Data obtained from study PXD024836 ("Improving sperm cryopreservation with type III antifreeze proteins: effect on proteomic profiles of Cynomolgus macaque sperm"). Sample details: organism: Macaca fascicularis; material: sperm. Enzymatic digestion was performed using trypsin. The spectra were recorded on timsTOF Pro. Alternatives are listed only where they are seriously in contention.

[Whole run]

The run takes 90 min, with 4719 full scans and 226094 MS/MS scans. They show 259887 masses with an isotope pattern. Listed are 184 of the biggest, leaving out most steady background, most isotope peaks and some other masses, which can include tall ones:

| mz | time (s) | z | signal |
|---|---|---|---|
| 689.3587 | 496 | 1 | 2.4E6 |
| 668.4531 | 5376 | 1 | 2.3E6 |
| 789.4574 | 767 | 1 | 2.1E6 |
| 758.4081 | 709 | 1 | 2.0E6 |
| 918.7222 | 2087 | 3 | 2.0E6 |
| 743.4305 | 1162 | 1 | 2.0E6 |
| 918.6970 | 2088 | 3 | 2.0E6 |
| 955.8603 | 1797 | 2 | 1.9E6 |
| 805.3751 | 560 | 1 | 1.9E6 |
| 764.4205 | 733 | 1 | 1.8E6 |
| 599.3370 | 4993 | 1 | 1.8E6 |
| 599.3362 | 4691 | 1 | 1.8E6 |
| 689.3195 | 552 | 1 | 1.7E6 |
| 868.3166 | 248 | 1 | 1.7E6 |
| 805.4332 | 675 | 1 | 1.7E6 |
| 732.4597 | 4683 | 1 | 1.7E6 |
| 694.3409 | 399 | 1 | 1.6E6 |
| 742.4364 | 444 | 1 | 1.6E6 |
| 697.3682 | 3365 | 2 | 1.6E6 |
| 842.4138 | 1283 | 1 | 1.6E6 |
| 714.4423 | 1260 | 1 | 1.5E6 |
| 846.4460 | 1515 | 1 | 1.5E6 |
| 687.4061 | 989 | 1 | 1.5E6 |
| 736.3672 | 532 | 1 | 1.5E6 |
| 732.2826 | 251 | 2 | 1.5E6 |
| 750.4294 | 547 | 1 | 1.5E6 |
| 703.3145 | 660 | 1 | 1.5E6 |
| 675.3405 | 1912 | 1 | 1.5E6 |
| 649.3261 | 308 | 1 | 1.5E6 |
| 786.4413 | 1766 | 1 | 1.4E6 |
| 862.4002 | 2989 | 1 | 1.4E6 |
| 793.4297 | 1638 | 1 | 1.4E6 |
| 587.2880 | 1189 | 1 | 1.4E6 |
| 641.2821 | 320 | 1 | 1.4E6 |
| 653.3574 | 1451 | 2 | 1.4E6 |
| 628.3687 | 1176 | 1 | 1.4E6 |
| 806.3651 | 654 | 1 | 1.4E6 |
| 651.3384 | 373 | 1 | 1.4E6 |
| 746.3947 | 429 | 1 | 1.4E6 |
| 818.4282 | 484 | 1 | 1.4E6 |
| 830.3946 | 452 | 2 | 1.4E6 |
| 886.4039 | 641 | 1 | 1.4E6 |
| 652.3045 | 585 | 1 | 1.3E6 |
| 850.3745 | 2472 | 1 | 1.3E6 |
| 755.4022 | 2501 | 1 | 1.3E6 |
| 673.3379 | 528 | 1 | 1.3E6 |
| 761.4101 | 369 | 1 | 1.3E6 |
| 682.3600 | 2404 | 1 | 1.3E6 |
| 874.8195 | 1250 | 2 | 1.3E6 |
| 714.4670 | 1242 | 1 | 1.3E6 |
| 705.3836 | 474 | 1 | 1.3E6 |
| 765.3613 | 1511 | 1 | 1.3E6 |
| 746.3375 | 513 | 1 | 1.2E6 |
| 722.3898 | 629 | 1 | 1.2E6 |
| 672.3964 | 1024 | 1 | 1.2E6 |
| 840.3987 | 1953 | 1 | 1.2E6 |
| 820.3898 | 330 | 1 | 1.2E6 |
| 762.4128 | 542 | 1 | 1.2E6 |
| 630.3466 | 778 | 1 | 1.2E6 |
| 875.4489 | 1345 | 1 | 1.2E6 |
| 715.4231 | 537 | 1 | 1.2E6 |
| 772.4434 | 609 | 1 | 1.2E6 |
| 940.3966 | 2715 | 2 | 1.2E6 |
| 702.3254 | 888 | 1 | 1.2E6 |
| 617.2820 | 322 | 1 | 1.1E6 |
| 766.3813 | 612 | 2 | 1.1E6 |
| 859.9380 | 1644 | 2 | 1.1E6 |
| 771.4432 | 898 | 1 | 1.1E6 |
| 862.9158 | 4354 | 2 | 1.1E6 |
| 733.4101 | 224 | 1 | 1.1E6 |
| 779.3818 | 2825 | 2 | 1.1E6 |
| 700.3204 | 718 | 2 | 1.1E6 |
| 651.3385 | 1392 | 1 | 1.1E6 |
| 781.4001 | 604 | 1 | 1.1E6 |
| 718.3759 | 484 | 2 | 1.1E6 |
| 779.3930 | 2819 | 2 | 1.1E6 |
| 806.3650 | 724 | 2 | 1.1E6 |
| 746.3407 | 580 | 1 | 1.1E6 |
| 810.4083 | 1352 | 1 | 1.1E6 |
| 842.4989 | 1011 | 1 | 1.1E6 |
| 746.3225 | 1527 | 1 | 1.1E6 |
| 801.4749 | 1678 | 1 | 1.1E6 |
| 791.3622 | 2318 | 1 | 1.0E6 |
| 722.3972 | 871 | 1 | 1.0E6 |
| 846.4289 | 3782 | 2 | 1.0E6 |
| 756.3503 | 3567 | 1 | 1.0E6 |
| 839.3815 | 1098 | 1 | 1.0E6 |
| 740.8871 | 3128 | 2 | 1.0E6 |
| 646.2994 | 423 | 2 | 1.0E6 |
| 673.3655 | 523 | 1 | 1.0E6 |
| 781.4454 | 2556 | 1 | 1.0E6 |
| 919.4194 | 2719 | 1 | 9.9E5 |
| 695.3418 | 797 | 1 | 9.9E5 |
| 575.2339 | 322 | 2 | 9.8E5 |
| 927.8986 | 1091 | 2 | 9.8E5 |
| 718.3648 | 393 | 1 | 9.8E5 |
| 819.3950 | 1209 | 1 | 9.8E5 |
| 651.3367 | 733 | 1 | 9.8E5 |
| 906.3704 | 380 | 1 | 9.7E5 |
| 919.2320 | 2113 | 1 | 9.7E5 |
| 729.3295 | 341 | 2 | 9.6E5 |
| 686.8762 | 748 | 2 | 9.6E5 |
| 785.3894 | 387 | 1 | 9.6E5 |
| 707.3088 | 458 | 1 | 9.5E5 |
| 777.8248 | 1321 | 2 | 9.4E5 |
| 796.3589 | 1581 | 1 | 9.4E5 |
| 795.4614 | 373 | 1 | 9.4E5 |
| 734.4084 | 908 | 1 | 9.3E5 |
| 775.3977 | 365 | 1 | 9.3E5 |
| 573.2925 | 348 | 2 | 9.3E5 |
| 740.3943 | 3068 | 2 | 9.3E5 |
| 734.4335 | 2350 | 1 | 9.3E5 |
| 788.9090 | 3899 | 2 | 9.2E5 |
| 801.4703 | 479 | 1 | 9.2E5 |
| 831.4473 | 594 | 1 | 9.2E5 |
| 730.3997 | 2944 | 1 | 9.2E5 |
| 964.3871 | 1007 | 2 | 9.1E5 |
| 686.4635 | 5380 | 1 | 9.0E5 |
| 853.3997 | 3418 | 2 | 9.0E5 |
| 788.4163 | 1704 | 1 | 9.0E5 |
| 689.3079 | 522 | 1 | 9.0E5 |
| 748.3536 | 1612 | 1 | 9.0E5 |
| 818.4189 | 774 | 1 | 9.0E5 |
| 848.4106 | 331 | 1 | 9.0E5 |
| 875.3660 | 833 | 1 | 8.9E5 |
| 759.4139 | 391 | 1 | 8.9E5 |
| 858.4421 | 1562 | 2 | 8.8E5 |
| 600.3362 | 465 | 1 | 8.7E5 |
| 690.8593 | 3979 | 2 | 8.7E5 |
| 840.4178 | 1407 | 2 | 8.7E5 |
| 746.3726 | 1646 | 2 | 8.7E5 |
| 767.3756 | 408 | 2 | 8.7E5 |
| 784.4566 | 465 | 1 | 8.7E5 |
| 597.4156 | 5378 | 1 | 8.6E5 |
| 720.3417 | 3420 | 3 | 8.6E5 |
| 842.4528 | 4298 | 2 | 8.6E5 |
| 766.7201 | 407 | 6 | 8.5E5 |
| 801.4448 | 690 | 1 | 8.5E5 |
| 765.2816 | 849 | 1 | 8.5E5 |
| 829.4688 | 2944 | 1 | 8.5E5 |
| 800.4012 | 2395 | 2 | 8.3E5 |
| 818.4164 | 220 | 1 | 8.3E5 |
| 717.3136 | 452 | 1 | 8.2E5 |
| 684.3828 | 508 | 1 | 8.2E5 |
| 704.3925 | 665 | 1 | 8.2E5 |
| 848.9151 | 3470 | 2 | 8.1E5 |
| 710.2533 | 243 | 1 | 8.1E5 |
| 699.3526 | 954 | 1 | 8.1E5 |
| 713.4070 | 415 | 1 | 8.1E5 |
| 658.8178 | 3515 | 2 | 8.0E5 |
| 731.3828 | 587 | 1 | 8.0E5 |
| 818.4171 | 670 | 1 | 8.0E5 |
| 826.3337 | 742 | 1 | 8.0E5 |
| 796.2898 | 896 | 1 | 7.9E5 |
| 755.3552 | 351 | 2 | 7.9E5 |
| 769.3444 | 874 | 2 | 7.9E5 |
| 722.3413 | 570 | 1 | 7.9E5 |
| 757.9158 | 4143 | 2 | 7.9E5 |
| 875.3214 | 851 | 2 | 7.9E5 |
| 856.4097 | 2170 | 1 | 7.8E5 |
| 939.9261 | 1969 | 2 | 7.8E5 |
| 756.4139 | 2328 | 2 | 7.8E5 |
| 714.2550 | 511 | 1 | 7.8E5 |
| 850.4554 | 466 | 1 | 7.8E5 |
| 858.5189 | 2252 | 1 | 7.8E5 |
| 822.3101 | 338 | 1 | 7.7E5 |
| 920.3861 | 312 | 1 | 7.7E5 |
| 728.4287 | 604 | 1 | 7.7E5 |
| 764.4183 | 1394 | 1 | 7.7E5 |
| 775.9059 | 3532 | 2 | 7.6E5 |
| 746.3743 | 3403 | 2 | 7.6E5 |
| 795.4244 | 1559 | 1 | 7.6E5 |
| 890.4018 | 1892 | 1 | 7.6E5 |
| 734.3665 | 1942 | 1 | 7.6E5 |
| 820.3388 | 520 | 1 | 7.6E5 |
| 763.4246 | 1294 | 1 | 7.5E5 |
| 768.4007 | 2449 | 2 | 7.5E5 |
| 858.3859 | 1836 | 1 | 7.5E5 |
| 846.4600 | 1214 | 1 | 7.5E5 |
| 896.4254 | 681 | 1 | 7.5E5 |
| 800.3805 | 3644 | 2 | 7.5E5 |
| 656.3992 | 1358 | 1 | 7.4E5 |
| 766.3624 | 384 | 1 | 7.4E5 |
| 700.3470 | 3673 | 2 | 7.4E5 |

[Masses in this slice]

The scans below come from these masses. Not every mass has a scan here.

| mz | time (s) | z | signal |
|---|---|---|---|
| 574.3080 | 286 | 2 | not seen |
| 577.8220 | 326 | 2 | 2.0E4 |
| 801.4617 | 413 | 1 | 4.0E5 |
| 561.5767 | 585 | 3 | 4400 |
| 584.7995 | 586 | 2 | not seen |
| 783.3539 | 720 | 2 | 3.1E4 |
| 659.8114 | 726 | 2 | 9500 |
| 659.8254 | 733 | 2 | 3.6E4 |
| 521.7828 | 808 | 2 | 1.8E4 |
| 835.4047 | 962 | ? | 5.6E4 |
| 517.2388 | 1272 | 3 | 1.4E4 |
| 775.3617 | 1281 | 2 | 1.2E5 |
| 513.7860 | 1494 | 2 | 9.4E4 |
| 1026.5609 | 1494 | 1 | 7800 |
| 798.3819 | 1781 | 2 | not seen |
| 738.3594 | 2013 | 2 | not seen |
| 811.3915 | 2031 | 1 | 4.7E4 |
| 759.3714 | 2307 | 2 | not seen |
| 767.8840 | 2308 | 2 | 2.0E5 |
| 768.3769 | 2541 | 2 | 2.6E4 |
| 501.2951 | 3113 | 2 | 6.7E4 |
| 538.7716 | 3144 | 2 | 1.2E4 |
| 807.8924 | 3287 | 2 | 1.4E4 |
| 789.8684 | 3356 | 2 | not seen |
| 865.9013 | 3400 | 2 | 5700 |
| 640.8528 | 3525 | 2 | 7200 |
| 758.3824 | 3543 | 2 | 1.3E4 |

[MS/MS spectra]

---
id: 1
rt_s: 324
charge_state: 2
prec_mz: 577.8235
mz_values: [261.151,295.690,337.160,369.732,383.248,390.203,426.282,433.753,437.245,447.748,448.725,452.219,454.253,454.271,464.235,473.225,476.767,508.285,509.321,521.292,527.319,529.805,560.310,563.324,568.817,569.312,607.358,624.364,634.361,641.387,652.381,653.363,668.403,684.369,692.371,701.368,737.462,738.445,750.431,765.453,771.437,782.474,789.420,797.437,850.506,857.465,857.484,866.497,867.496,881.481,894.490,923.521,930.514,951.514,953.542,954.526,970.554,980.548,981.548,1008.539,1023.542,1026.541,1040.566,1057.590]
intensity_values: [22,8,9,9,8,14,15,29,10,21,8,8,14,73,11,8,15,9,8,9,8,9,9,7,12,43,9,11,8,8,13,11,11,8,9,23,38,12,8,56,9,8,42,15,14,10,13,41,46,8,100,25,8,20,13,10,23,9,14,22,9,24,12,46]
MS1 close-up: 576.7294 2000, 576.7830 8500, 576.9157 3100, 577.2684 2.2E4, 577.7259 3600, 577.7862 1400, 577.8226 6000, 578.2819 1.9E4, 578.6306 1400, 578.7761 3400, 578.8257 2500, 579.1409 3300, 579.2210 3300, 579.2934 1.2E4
Rank 1: PSIRPTLEGGK
Assignment confidence: almost certain
Assignments:
261.151  y3
390.203  y4
437.245  b4-NH3
447.748  b8²⁺
454.271  b4
476.767  y9-H2O²⁺
568.817  prec-H2O²⁺
569.312  prec-NH3²⁺
634.361  b6-H2O
652.381  b6
701.368  y7
737.462  a7
765.453  b7
857.484  y8
866.497  a8
894.490  b8
923.521  a9
951.514  b9
953.542  y9-NH3
970.554  y9
1008.539  b10
1040.566  y10-NH3
1057.590  y10

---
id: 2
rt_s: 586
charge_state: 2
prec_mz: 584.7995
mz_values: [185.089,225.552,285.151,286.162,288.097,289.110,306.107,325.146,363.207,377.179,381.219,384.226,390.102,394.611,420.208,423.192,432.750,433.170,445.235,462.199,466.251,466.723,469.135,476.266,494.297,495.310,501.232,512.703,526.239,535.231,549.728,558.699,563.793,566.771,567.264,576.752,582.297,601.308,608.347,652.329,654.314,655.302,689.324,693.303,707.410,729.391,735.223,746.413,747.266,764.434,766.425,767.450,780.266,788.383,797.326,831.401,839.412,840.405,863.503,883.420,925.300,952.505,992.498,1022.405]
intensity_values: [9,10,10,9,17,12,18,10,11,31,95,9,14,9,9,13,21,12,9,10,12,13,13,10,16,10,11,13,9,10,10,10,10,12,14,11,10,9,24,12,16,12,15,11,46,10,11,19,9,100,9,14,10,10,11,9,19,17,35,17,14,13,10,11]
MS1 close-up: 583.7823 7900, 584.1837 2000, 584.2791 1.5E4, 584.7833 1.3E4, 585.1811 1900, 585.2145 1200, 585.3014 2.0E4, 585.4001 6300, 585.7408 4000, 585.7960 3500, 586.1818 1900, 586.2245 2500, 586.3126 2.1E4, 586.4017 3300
Rank 1: SSMVGVNLPHK
Assignment confidence: highly likely
Assignments:
288.097  b3-H2O
306.107  b3
363.207  y3-H2O
381.219  y3
462.199  b5
494.297  y4
608.347  y5
707.410  y6
764.434  y7
788.383  b8
863.503  y8

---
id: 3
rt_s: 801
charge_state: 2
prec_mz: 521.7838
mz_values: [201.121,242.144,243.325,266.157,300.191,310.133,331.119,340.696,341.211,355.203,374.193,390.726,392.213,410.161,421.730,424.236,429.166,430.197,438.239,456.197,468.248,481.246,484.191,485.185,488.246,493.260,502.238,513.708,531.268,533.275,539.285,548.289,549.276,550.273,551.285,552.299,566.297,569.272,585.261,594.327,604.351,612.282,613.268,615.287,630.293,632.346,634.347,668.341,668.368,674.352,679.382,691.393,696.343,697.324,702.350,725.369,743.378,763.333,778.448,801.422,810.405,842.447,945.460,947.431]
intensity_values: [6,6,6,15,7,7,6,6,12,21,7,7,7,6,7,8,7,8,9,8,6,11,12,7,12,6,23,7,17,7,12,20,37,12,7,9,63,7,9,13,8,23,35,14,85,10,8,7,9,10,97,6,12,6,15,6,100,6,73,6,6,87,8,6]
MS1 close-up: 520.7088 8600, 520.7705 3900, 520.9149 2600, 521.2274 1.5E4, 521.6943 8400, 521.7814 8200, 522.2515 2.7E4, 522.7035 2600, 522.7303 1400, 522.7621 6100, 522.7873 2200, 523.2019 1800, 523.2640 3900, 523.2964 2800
Rank 1: SLVIQM[Oxidation]AHK
Assignment confidence: almost certain
Assignments:
201.121  b2
266.157  y2-H2O
300.191  b3
355.203  y3
421.730  y7²⁺
438.239  y4-CH4SO
484.191  int QM[Oxidation]AH
488.246  int VIQM[Oxidation]
502.238  y4
566.297  y5-CH4SO
613.268  y5-NH3
630.293  y5
679.382  y6-CH4SO
743.378  y6
778.448  y7-CH4SO
842.447  y7

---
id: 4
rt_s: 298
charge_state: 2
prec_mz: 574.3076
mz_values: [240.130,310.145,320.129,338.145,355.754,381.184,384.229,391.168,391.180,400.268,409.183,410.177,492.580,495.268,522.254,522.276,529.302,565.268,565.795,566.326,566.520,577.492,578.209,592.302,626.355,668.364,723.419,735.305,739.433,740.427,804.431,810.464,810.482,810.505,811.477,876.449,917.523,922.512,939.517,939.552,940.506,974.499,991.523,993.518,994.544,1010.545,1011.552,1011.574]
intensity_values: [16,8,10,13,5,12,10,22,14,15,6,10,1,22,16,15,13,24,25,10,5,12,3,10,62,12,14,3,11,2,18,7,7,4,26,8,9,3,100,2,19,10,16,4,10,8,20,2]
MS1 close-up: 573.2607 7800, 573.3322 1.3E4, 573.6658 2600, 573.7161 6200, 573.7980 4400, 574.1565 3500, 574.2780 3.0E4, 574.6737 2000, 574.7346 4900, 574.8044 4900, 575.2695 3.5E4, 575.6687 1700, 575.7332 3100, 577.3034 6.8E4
Rank 1: HAEALPEKPR
Assignment confidence: almost certain
Assignments:
310.145  a3
320.129  b3-H2O
338.145  b3
381.184  a4
391.168  b4-H2O
400.268  y3
409.183  b4
522.276  b5
529.302  y4
565.795  prec-NH3²⁺
626.355  y5
739.433  y6
810.482  y7
876.449  b8
922.512  y8-NH3
939.517  y8
993.518  y9-NH3
1010.545  y9

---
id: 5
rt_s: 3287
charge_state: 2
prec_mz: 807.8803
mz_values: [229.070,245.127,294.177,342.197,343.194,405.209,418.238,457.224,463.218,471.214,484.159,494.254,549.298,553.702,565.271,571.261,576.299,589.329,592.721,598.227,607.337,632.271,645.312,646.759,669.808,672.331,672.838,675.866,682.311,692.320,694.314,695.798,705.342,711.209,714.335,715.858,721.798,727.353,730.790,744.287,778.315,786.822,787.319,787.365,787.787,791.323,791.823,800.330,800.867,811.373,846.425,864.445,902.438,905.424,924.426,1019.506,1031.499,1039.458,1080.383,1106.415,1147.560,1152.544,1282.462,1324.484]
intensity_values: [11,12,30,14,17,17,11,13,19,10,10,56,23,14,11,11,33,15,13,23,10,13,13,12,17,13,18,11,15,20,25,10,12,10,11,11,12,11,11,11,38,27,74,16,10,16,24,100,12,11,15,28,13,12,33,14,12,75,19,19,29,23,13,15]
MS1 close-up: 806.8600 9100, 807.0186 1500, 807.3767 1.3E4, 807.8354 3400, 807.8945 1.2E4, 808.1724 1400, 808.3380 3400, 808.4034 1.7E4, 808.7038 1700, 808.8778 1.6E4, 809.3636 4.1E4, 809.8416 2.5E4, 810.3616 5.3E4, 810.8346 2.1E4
Rank 1: AYDLLDIEQDTYR
Assignment confidence: more likely than not
Assignments:
463.218  b4
576.299  b5
682.311  y5
924.426  y7
1039.458  y8
1152.544  y9

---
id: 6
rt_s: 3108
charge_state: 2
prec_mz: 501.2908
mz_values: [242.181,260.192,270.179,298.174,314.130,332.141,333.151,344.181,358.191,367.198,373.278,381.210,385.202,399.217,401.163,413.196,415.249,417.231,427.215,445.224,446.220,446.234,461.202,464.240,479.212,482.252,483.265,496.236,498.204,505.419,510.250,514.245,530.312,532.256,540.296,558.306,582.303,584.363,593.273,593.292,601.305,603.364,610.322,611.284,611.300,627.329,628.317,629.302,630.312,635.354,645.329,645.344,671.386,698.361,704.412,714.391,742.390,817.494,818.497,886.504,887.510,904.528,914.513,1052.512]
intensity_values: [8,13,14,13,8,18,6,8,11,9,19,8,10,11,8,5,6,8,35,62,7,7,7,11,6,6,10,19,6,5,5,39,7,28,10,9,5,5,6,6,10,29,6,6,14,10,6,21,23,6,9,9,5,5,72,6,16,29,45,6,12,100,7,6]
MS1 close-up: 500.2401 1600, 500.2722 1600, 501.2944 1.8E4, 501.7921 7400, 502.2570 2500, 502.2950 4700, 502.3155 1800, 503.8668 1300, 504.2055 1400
Rank 1: PSITTEILK
Assignment confidence: almost certain
Assignments:
242.181  y2-H2O
260.192  y2
270.179  a3
298.174  b3
314.130  int TTE-H2O
332.141  int TTE
344.181  int TEI
373.278  y3
381.210  b4-H2O
399.217  b4
445.224  int ITTE
482.252  b5-H2O
603.364  y5
611.300  b6-H2O
629.302  b6
704.412  y6
714.391  a7
742.390  b7
817.494  y7
886.504  y8-H2O
887.510  y8-NH3
904.528  y8

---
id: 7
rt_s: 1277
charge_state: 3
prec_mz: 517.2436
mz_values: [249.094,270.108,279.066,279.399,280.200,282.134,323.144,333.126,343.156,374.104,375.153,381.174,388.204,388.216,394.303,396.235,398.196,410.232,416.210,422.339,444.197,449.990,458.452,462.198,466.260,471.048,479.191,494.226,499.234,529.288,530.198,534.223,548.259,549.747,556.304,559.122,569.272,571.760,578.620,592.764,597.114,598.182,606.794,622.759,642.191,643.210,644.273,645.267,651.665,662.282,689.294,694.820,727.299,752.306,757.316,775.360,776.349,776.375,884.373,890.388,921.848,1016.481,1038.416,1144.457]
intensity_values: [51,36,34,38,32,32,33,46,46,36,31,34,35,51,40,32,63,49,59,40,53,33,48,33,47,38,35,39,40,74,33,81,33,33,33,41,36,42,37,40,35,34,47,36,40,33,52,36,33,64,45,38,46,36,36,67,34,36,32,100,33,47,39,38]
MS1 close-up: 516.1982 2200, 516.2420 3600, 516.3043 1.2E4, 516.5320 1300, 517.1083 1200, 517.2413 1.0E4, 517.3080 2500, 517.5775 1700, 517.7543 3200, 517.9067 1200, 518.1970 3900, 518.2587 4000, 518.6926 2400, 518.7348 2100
Rank 1: LKGETMDLQHGSSF
Assignment confidence: highly likely
Assignments:
410.232  b4-H2O
529.288  b5
534.223  y5
644.273  y6-H2O
662.282  y6
775.360  b7
890.388  y8
1016.481  b9

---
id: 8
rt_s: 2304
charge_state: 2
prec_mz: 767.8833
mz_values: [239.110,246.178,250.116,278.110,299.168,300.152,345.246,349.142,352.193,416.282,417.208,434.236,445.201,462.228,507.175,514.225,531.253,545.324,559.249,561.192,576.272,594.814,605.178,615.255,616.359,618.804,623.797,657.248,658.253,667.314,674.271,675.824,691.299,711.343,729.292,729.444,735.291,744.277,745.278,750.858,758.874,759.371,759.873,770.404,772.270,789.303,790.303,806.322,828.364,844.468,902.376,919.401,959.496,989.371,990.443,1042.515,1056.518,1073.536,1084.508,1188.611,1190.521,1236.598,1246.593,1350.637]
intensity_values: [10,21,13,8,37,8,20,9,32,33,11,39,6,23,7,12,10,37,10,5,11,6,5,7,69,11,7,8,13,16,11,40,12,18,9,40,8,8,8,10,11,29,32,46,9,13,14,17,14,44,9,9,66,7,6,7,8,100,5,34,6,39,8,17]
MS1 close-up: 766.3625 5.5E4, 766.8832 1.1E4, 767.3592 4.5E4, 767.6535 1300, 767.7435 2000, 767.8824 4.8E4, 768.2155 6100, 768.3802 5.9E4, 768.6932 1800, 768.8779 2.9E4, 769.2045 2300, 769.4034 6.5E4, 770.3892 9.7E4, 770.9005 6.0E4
Rank 1: LANYNDDLAEAVVK
Assignment confidence: almost certain
Assignments:
246.178  y2
250.116  int NY-CO
278.110  int NY
299.168  b3
300.152  int DLA
345.246  y3
416.282  y4
434.236  a4
445.201  b4-NH3
462.228  b4
507.175  int NYND
545.324  y5
559.249  b5-NH3
576.272  b5
616.359  y6
618.804  y11²⁺
667.314  y12-NH3²⁺
674.271  b6-NH3
675.824  y12²⁺
691.299  b6
711.343  y13²⁺
729.444  y7
758.874  prec-H2O²⁺
759.371  prec-NH3²⁺
759.873  prec-NH3²⁺ M+1
789.303  b7-NH3
806.322  b7
844.468  y8
902.376  b8-NH3
919.401  b8
959.496  y9
990.443  b9
1056.518  y10-NH3
1073.536  y10
1190.521  b11
1236.598  y11
1350.637  y12

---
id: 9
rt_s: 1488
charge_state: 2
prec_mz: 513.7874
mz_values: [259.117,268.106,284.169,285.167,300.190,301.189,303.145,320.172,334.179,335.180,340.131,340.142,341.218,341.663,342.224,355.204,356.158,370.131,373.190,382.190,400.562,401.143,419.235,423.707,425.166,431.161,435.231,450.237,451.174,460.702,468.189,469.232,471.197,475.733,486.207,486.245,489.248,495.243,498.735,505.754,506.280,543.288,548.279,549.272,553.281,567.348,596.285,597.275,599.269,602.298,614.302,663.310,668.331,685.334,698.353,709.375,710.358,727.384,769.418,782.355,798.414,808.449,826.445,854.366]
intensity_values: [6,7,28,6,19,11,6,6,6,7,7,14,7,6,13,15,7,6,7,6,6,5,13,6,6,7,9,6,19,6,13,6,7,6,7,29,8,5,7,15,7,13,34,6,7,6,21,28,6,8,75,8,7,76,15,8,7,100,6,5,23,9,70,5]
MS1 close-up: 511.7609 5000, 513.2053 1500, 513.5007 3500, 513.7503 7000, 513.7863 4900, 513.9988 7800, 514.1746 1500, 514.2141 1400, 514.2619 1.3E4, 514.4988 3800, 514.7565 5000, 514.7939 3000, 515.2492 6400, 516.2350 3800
Compared with scan 3, the neutral mass is about 15.99 Da lighter. Shared peaks include scan 3's b3 and y3. Shifted by that mass: that scan's y4 to 486.245, y5 to 614.302, y6 to 727.384, y7 to 826.445.
Rank 1: SLVIQMAHK
Assignment confidence: almost certain
Assignments:
284.169  y2
300.190  b3
340.142  int MAH
341.218  int VIQ
355.204  y3
373.190  int IQM
486.245  y4
597.275  y5-NH3
614.302  y5
710.358  y6-NH3
727.384  y6
826.445  y7

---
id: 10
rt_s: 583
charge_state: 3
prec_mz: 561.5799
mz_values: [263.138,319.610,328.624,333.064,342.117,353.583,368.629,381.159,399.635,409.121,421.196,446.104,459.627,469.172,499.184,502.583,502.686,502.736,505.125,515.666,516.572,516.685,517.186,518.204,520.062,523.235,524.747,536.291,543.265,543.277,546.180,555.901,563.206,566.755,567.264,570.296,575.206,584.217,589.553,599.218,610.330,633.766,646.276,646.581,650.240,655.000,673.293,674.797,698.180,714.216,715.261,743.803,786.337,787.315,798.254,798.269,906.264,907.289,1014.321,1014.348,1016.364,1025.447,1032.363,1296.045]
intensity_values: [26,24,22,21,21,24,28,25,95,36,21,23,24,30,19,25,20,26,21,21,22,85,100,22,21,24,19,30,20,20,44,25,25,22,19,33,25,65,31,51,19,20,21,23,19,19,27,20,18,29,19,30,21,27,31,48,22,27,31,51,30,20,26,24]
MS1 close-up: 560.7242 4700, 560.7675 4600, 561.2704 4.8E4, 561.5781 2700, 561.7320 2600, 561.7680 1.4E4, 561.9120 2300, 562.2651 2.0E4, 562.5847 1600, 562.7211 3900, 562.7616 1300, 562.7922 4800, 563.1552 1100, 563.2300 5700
Rank 1: unidentified

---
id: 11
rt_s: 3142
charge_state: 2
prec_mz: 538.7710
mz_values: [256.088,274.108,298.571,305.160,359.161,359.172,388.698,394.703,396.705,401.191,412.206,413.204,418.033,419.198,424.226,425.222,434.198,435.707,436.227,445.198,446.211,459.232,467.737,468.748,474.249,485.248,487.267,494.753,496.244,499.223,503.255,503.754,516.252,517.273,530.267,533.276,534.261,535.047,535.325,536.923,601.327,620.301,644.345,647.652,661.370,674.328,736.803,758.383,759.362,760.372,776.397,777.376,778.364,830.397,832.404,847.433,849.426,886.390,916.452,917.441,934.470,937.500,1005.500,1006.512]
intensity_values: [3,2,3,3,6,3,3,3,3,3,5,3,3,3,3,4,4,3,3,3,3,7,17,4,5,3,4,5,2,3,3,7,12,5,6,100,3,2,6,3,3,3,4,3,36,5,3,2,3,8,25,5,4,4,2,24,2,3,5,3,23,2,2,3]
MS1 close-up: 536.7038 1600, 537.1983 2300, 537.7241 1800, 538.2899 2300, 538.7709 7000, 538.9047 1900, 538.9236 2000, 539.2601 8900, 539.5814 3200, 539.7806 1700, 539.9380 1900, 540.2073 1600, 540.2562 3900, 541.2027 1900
Rank 1: AASADKPNFR
Assignment confidence: almost certain
Assignments:
305.160  y2-NH3
388.698  y6²⁺
419.198  y3-NH3
436.227  y3
467.737  y8²⁺
503.255  y9²⁺
516.252  y4-NH3
533.276  y4
644.345  y5-NH3
661.370  y5
758.383  y6-H2O
776.397  y6
847.433  y7
916.452  y8-H2O
917.441  y8-NH3
934.470  y8
1005.500  y9
1006.512  y9 M+1

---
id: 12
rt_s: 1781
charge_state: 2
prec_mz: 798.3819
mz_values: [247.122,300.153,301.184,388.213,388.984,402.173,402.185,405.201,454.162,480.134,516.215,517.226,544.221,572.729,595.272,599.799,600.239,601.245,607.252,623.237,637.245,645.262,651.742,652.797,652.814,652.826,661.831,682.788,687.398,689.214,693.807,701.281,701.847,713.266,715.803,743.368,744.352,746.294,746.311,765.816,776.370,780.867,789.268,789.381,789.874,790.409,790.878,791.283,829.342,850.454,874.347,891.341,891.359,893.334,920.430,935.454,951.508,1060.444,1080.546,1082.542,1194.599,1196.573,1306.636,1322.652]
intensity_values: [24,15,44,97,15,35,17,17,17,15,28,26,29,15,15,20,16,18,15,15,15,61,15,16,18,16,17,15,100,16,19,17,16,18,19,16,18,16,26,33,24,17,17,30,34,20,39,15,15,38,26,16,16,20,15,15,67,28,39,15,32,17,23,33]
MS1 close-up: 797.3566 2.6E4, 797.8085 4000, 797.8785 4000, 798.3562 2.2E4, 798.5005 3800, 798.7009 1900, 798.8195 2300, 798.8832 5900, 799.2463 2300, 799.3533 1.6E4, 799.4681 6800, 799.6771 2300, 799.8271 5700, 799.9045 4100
Rank 1: C[Carbamidomethyl]LQNETYSVLSPGK
Assignment confidence: almost certain
Assignments:
301.184  y3
388.213  y4
402.185  b3
516.215  b4
645.262  b5
652.826  y12-H2O²⁺
661.831  y12²⁺
687.398  y7
746.311  b6
789.381  prec-H2O²⁺
789.874  prec-NH3²⁺
850.454  y8
891.359  b7-H2O
951.508  y9
1080.546  y10
1194.599  y11
1322.652  y12

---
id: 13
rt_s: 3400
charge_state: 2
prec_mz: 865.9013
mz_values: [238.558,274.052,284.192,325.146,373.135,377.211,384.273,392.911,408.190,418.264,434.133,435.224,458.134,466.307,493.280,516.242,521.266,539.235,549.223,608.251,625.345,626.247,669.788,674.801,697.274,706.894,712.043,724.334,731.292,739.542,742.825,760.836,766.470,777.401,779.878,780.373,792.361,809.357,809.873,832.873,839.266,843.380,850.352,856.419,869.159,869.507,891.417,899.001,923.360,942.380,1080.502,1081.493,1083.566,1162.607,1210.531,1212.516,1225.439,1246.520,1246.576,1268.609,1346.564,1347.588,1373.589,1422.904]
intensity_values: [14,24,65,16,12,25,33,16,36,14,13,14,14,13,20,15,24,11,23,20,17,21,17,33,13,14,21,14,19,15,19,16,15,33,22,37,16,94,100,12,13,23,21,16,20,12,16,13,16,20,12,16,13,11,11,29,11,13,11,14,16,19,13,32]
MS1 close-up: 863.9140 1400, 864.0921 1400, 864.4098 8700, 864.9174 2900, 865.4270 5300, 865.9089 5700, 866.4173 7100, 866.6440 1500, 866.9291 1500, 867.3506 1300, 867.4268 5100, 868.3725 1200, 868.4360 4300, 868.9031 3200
Rank 1: IPFYMSTDC[Carbamidomethyl]ENLLK
Assignment confidence: highly likely
Assignments:
521.266  b4
760.836  y12²⁺
809.357  y13²⁺
891.417  y7
1210.531  y10
1373.589  y11

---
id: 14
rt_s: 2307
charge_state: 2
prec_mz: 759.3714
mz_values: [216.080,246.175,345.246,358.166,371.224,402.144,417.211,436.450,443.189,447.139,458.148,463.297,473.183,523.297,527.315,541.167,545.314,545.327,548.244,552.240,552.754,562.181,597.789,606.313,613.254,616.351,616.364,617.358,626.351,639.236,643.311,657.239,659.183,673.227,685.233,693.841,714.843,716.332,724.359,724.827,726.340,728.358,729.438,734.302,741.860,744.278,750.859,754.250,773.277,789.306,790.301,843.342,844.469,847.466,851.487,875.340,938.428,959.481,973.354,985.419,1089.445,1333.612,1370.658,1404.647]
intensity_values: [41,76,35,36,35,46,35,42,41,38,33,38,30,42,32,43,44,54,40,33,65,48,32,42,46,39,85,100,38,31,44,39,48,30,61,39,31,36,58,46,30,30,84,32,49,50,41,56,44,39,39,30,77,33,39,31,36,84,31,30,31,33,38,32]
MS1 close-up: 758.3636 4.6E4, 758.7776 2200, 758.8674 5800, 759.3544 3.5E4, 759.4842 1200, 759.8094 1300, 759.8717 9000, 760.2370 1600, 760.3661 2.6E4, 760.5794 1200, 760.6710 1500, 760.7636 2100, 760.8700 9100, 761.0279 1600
Rank 1: LAN[Ammonia-loss]YNDDLAEAVVK
Assignment confidence: about even
Alternatives: LANYN[Ammonia-loss]DDLAEAVVK (less likely)
The doubt is over which residue is modified.
Assignments under the best match:
246.175  y2
345.246  y3
527.315  y5-H2O
545.327  y5
616.364  y6
657.239  b6-NH3
729.438  y7
750.859  prec-NH3²⁺
789.306  b7
844.469  y8
959.481  y9
1333.612  y12
1404.647  y13

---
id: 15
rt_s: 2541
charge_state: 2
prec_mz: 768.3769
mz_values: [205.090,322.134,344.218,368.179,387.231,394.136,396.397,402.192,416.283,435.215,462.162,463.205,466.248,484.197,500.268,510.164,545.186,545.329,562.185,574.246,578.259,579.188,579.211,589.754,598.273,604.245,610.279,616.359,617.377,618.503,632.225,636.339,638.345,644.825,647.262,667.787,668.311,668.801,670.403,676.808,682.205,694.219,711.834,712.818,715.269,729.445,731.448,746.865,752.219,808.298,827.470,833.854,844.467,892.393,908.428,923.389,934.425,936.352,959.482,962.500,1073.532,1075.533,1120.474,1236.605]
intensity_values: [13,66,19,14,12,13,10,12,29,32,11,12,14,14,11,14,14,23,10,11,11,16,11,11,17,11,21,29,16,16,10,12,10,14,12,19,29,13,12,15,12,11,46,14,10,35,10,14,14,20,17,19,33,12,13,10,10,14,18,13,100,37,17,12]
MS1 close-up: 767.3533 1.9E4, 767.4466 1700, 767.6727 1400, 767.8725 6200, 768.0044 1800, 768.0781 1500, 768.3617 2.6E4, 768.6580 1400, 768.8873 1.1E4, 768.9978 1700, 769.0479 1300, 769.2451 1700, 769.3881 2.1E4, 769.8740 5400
Compared with scan 8, this peptide measures about 0.99 Da heavier. Recurring here: scan 8's y4, y5, y6, y7, y8, y9, y10 and y11. Shifted by that mass, divided by the ion's charge: that scan's y13²⁺ to 711.834.
Rank 1: LAN[Deamidated]YNDDLAEAVVK
Assignment confidence: highly likely
Alternatives: LANYNDDLAEAVVK selected as M+1 (less likely)
A deamidated peptide is hard to tell from a heavier isotope of the unmodified one.
Assignments under the best match:
416.283  y4
545.329  y5
610.279  y11-NH3²⁺
616.359  y6
711.834  y13²⁺
729.445  y7
844.467  y8
959.482  y9
1073.532  y10
1120.474  b10
1236.605  y11

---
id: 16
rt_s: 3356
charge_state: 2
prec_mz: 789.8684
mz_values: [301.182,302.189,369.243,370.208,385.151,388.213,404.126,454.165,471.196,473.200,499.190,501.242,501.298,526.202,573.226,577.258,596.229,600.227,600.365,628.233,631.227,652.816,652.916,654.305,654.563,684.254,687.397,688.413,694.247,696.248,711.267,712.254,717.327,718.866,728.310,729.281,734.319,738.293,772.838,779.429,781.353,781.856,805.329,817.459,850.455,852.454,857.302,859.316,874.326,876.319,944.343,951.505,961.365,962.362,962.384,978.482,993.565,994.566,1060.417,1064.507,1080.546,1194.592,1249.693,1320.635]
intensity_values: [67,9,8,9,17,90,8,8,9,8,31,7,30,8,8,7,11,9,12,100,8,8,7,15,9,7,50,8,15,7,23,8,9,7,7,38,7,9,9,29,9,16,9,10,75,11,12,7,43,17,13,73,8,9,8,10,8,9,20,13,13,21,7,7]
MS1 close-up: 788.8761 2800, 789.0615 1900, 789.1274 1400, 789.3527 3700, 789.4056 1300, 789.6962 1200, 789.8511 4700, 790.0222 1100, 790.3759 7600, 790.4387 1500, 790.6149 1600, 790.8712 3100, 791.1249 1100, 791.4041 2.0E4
Against scan 12, this peptide measures about 17.03 Da lighter. Shared peaks include that scan's y3, y4, y7, y8, y9, y10 and y11. Moved by the same mass: scan 12's b3 to 385.151, b4 to 499.190, b5 to 628.233, b6 to 729.281.
Rank 1: C[Pyro-carbamidomethyl]LQNETYSVLSPGK
Assignment confidence: more likely than not
Assignments:
301.182  y3
370.208  y4-H2O
385.151  b3
388.213  y4
471.196  a4
499.190  b4
501.298  y5
600.365  y6
628.233  b5
652.816  y12-H2O²⁺
687.397  y7
711.267  b6-H2O
712.254  b6-NH3
729.281  b6
781.353  prec-NH3²⁺
850.455  y8
874.326  b7-H2O
951.505  y9
961.365  b8-H2O
1080.546  y10
1194.592  y11

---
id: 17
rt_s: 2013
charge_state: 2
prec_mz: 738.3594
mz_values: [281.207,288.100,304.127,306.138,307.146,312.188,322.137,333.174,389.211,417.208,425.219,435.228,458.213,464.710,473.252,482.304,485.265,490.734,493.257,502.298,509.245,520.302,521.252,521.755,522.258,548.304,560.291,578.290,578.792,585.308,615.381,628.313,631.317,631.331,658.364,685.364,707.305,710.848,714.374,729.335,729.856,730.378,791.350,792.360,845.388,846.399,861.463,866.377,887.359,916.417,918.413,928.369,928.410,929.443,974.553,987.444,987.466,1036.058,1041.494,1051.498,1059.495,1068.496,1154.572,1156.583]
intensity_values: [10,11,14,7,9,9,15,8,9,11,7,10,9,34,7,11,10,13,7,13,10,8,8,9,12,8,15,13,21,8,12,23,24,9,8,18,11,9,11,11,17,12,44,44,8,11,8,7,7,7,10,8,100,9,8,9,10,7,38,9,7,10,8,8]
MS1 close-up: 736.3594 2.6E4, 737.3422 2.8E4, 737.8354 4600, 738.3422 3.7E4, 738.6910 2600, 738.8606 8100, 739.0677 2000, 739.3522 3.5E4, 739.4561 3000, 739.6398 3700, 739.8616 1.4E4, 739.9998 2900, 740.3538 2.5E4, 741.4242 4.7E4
Rank 1: GYTLLHC[Carbamidomethyl]AAAWGR
Assignment confidence: almost certain
Assignments:
304.127  b3-H2O
322.137  b3
417.208  b4-H2O
435.228  b4
464.710  y8²⁺
521.252  y9²⁺
521.755  y9²⁺ M+1
522.258  y9²⁺ M+2
548.304  b5
560.291  y5
628.313  y11²⁺
631.331  y6
685.364  b6
729.856  prec-NH3²⁺
791.350  y7
792.360  y7 M+1
845.388  b7
916.417  b8
928.410  y8
987.466  b9
1041.494  y9
1154.572  y10

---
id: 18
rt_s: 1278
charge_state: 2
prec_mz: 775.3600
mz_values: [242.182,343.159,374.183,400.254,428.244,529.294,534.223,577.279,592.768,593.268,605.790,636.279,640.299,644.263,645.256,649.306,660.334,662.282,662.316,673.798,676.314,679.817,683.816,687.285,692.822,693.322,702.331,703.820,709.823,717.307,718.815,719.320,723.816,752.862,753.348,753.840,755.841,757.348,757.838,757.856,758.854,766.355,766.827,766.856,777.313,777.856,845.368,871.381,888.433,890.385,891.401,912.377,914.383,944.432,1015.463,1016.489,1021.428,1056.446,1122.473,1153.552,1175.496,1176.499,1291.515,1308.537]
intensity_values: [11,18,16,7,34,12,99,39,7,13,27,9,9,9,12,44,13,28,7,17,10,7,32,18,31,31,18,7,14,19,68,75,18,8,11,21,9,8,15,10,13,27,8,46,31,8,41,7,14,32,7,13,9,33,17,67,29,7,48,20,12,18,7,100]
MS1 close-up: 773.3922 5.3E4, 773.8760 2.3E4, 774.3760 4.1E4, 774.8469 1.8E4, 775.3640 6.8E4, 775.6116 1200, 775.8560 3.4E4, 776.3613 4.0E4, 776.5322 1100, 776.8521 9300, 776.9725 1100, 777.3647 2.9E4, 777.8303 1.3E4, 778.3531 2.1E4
Same neutral mass as scan 7, at another charge and at about the same time. The peaks in common include that scan's b5, b9, y5, y6 and y8.
Rank 1: LKGETMDLQHGSSF
Assignment confidence: almost certain
Assignments:
242.182  b2
428.244  b4
529.294  b5
534.223  y5
577.279  b10²⁺
605.790  b11²⁺
640.299  b12-H2O²⁺
644.263  y6-H2O
645.256  y6-NH3
649.306  b12²⁺
660.334  b6
662.282  y6
683.816  b13-H2O²⁺
692.822  b13²⁺
693.322  b13²⁺ M+1
718.815  y13²⁺
719.320  y13²⁺ M+1
757.348  b7-H2O
766.355  prec-H2O²⁺
766.856  prec-H2O²⁺ M+1
888.433  b8
890.385  y8
1016.489  b9
1021.428  y9
1122.473  y10
1153.552  b10
1291.515  y12-NH3
1308.537  y12

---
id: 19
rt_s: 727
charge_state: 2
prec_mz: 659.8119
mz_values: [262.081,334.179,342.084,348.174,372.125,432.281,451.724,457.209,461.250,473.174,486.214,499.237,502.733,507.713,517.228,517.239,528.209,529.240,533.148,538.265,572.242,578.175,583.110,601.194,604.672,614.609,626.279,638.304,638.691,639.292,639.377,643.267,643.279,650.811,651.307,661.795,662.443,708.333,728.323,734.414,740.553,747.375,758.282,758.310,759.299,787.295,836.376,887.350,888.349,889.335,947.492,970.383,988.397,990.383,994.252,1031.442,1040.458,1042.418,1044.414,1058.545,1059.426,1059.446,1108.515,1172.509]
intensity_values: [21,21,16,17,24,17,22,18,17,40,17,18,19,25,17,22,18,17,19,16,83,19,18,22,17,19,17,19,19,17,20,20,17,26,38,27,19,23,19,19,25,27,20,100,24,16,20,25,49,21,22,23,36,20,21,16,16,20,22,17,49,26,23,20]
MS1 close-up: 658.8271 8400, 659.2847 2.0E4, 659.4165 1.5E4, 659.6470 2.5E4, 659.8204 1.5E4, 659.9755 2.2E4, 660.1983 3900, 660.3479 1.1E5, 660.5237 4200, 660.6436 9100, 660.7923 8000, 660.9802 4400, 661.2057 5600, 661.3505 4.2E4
Rank 1: not identified

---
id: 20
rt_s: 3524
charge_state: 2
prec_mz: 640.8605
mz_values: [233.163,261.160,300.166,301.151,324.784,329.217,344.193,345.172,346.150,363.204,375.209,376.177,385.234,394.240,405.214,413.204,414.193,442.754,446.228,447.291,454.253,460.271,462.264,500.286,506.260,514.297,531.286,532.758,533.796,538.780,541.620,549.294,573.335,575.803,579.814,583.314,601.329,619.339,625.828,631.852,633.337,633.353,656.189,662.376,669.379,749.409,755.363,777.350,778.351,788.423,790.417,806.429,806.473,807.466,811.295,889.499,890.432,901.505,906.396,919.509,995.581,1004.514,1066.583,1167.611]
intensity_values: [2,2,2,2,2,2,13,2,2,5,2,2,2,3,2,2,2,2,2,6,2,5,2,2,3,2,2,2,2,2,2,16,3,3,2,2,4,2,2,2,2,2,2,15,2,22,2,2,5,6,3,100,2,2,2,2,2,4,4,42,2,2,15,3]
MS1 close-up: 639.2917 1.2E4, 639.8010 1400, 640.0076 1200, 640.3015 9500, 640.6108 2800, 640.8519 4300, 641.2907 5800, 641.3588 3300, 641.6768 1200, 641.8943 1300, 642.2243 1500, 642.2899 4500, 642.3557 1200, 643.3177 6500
Rank 1: LTFLGSLSSLSR
Assignment confidence: almost certain
Assignments:
233.163  int FL-CO
261.160  int FL
344.193  b3-H2O
345.172  int GSLS
375.209  y7²⁺
462.264  y4
514.297  b5-H2O
531.286  y5-H2O
533.796  y10²⁺
549.294  y5
575.803  y11-NH3²⁺
601.329  b6-H2O
619.339  b6
631.852  prec-H2O²⁺
662.376  y6
749.409  y7
788.423  y8-H2O
806.429  y8
901.505  y9-H2O
919.509  y9
1066.583  y10
1167.611  y11

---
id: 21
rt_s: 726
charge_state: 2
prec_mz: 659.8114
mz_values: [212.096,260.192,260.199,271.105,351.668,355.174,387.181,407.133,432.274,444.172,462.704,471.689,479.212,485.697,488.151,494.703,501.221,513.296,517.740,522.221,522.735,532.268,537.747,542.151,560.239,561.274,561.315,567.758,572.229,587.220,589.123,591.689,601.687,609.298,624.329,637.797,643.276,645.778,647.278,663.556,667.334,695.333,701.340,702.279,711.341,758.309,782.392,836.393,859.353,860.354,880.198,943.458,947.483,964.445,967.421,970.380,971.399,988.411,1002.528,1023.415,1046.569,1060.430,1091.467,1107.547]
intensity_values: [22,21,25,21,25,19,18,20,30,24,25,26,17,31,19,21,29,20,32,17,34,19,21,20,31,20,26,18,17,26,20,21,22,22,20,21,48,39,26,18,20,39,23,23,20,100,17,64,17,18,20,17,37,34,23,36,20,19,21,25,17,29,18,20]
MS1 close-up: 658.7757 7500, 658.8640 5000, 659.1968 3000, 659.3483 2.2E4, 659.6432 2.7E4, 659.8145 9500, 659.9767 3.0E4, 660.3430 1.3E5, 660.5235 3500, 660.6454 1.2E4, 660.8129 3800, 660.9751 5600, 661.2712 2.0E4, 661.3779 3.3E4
Rank 1: QT[Dehydrated]C[Carbamidomethyl]TVADETAIK
Assignment confidence: more likely than not
Assignments:
260.199  y2
432.274  y4
561.315  y5
643.276  b6
758.309  b7
947.483  y9
970.380  b9-H2O
988.411  b9
1107.547  y10

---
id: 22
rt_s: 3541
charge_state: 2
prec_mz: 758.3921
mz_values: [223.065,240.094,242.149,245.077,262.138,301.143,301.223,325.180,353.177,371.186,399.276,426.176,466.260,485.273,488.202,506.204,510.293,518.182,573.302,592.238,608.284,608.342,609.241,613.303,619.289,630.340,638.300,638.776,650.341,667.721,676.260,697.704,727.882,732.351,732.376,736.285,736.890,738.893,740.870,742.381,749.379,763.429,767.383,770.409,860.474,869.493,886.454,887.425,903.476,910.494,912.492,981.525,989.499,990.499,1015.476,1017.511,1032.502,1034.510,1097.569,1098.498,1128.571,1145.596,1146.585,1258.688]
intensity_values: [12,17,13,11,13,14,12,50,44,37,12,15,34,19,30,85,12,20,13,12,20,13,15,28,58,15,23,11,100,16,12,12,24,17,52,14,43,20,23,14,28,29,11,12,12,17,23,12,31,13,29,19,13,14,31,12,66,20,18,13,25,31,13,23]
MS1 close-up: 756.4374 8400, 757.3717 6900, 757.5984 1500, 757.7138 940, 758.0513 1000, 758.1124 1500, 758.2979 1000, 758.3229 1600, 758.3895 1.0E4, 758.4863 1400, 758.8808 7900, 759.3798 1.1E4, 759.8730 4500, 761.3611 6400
Rank 1: EQLIEK[Carbamyl]LIEDDK
Assignment confidence: highly likely
Assignments:
240.094  b2-H2O
242.149  int QL
245.077  int ED
262.138  y2
353.177  b3-H2O
371.186  b3
466.260  b4-H2O
488.202  y4-H2O
506.204  y4
573.302  y9²⁺
613.303  b5
619.289  y5
732.376  y6
749.379  prec-H2O²⁺
767.383  b6-NH3
886.454  y7-NH3
903.476  y7
1015.476  y8-NH3
1032.502  y8
1128.571  y9-NH3
1145.596  y9
1258.688  y10

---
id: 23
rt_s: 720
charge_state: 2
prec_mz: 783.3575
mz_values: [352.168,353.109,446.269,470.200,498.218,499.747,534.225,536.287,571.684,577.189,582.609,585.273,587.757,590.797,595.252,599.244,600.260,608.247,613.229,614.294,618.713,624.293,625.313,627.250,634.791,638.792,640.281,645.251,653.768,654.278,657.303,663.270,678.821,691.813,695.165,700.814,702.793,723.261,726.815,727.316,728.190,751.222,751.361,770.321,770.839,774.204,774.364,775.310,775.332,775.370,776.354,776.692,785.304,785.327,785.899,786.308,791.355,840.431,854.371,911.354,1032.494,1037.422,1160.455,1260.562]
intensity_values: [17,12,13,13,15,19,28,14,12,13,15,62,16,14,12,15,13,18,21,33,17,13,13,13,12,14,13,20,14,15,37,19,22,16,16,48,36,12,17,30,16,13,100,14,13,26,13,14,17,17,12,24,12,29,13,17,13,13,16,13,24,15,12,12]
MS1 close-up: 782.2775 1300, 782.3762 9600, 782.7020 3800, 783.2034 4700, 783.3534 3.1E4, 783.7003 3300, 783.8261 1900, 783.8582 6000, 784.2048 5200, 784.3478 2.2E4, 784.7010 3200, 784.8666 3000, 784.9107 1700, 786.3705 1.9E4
Against scan 7, this peptide measures about 15.99 Da heavier. Shared peaks include scan 7's y5. Shifted by that mass: scan 7's b7 to 791.355, b9 to 1032.494.
Rank 1: LKGETM[Oxidation]DLQHGSSF
Assignment confidence: almost certain
Assignments:
534.225  y5
585.273  b10²⁺
645.251  y6-NH3
653.768  y12-H2O²⁺
657.303  b12²⁺
691.813  b13-H2O²⁺
700.814  b13²⁺
726.815  y13²⁺
751.361  prec-CH4SO²⁺
774.364  prec-H2O²⁺
775.370  y7
791.355  b7
840.431  b8-CH4SO
1032.494  b9
1037.422  y9

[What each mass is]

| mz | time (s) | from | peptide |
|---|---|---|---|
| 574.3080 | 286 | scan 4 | HAEALPEKPR |
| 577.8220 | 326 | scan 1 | PSIRPTLEGGK |
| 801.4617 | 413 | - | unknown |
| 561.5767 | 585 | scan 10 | unknown |
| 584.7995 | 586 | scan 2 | SSMVGVNLPHK |
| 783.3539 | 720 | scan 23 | LKGETM[Oxidation]DLQHGSSF |
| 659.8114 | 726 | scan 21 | QT[Dehydrated]C[Carbamidomethyl]TVADETAIK (uncertain) |
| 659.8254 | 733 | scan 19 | unknown |
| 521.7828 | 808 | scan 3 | SLVIQM[Oxidation]AHK |
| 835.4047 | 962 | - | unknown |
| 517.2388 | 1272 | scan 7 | LKGETMDLQHGSSF |
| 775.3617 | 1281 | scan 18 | LKGETMDLQHGSSF |
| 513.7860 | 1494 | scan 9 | SLVIQMAHK |
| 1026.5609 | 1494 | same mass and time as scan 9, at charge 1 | SLVIQMAHK |
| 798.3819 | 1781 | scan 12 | C[Carbamidomethyl]LQNETYSVLSPGK |
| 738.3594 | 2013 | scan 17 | GYTLLHC[Carbamidomethyl]AAAWGR |
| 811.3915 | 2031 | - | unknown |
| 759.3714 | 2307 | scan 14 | LAN[Ammonia-loss]YNDDLAEAVVK (only a guess) |
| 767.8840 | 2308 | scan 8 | LANYNDDLAEAVVK |
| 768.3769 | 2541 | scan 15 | LAN[Deamidated]YNDDLAEAVVK |
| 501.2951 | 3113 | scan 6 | PSITTEILK |
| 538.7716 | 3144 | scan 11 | AASADKPNFR |
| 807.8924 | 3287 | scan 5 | AYDLLDIEQDTYR (uncertain) |
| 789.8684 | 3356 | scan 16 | C[Pyro-carbamidomethyl]LQNETYSVLSPGK (uncertain) |
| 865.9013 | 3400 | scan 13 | IPFYMSTDC[Carbamidomethyl]ENLLK |
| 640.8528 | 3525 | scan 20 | LTFLGSLSSLSR |
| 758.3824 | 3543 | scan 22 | EQLIEK[Carbamyl]LIEDDK |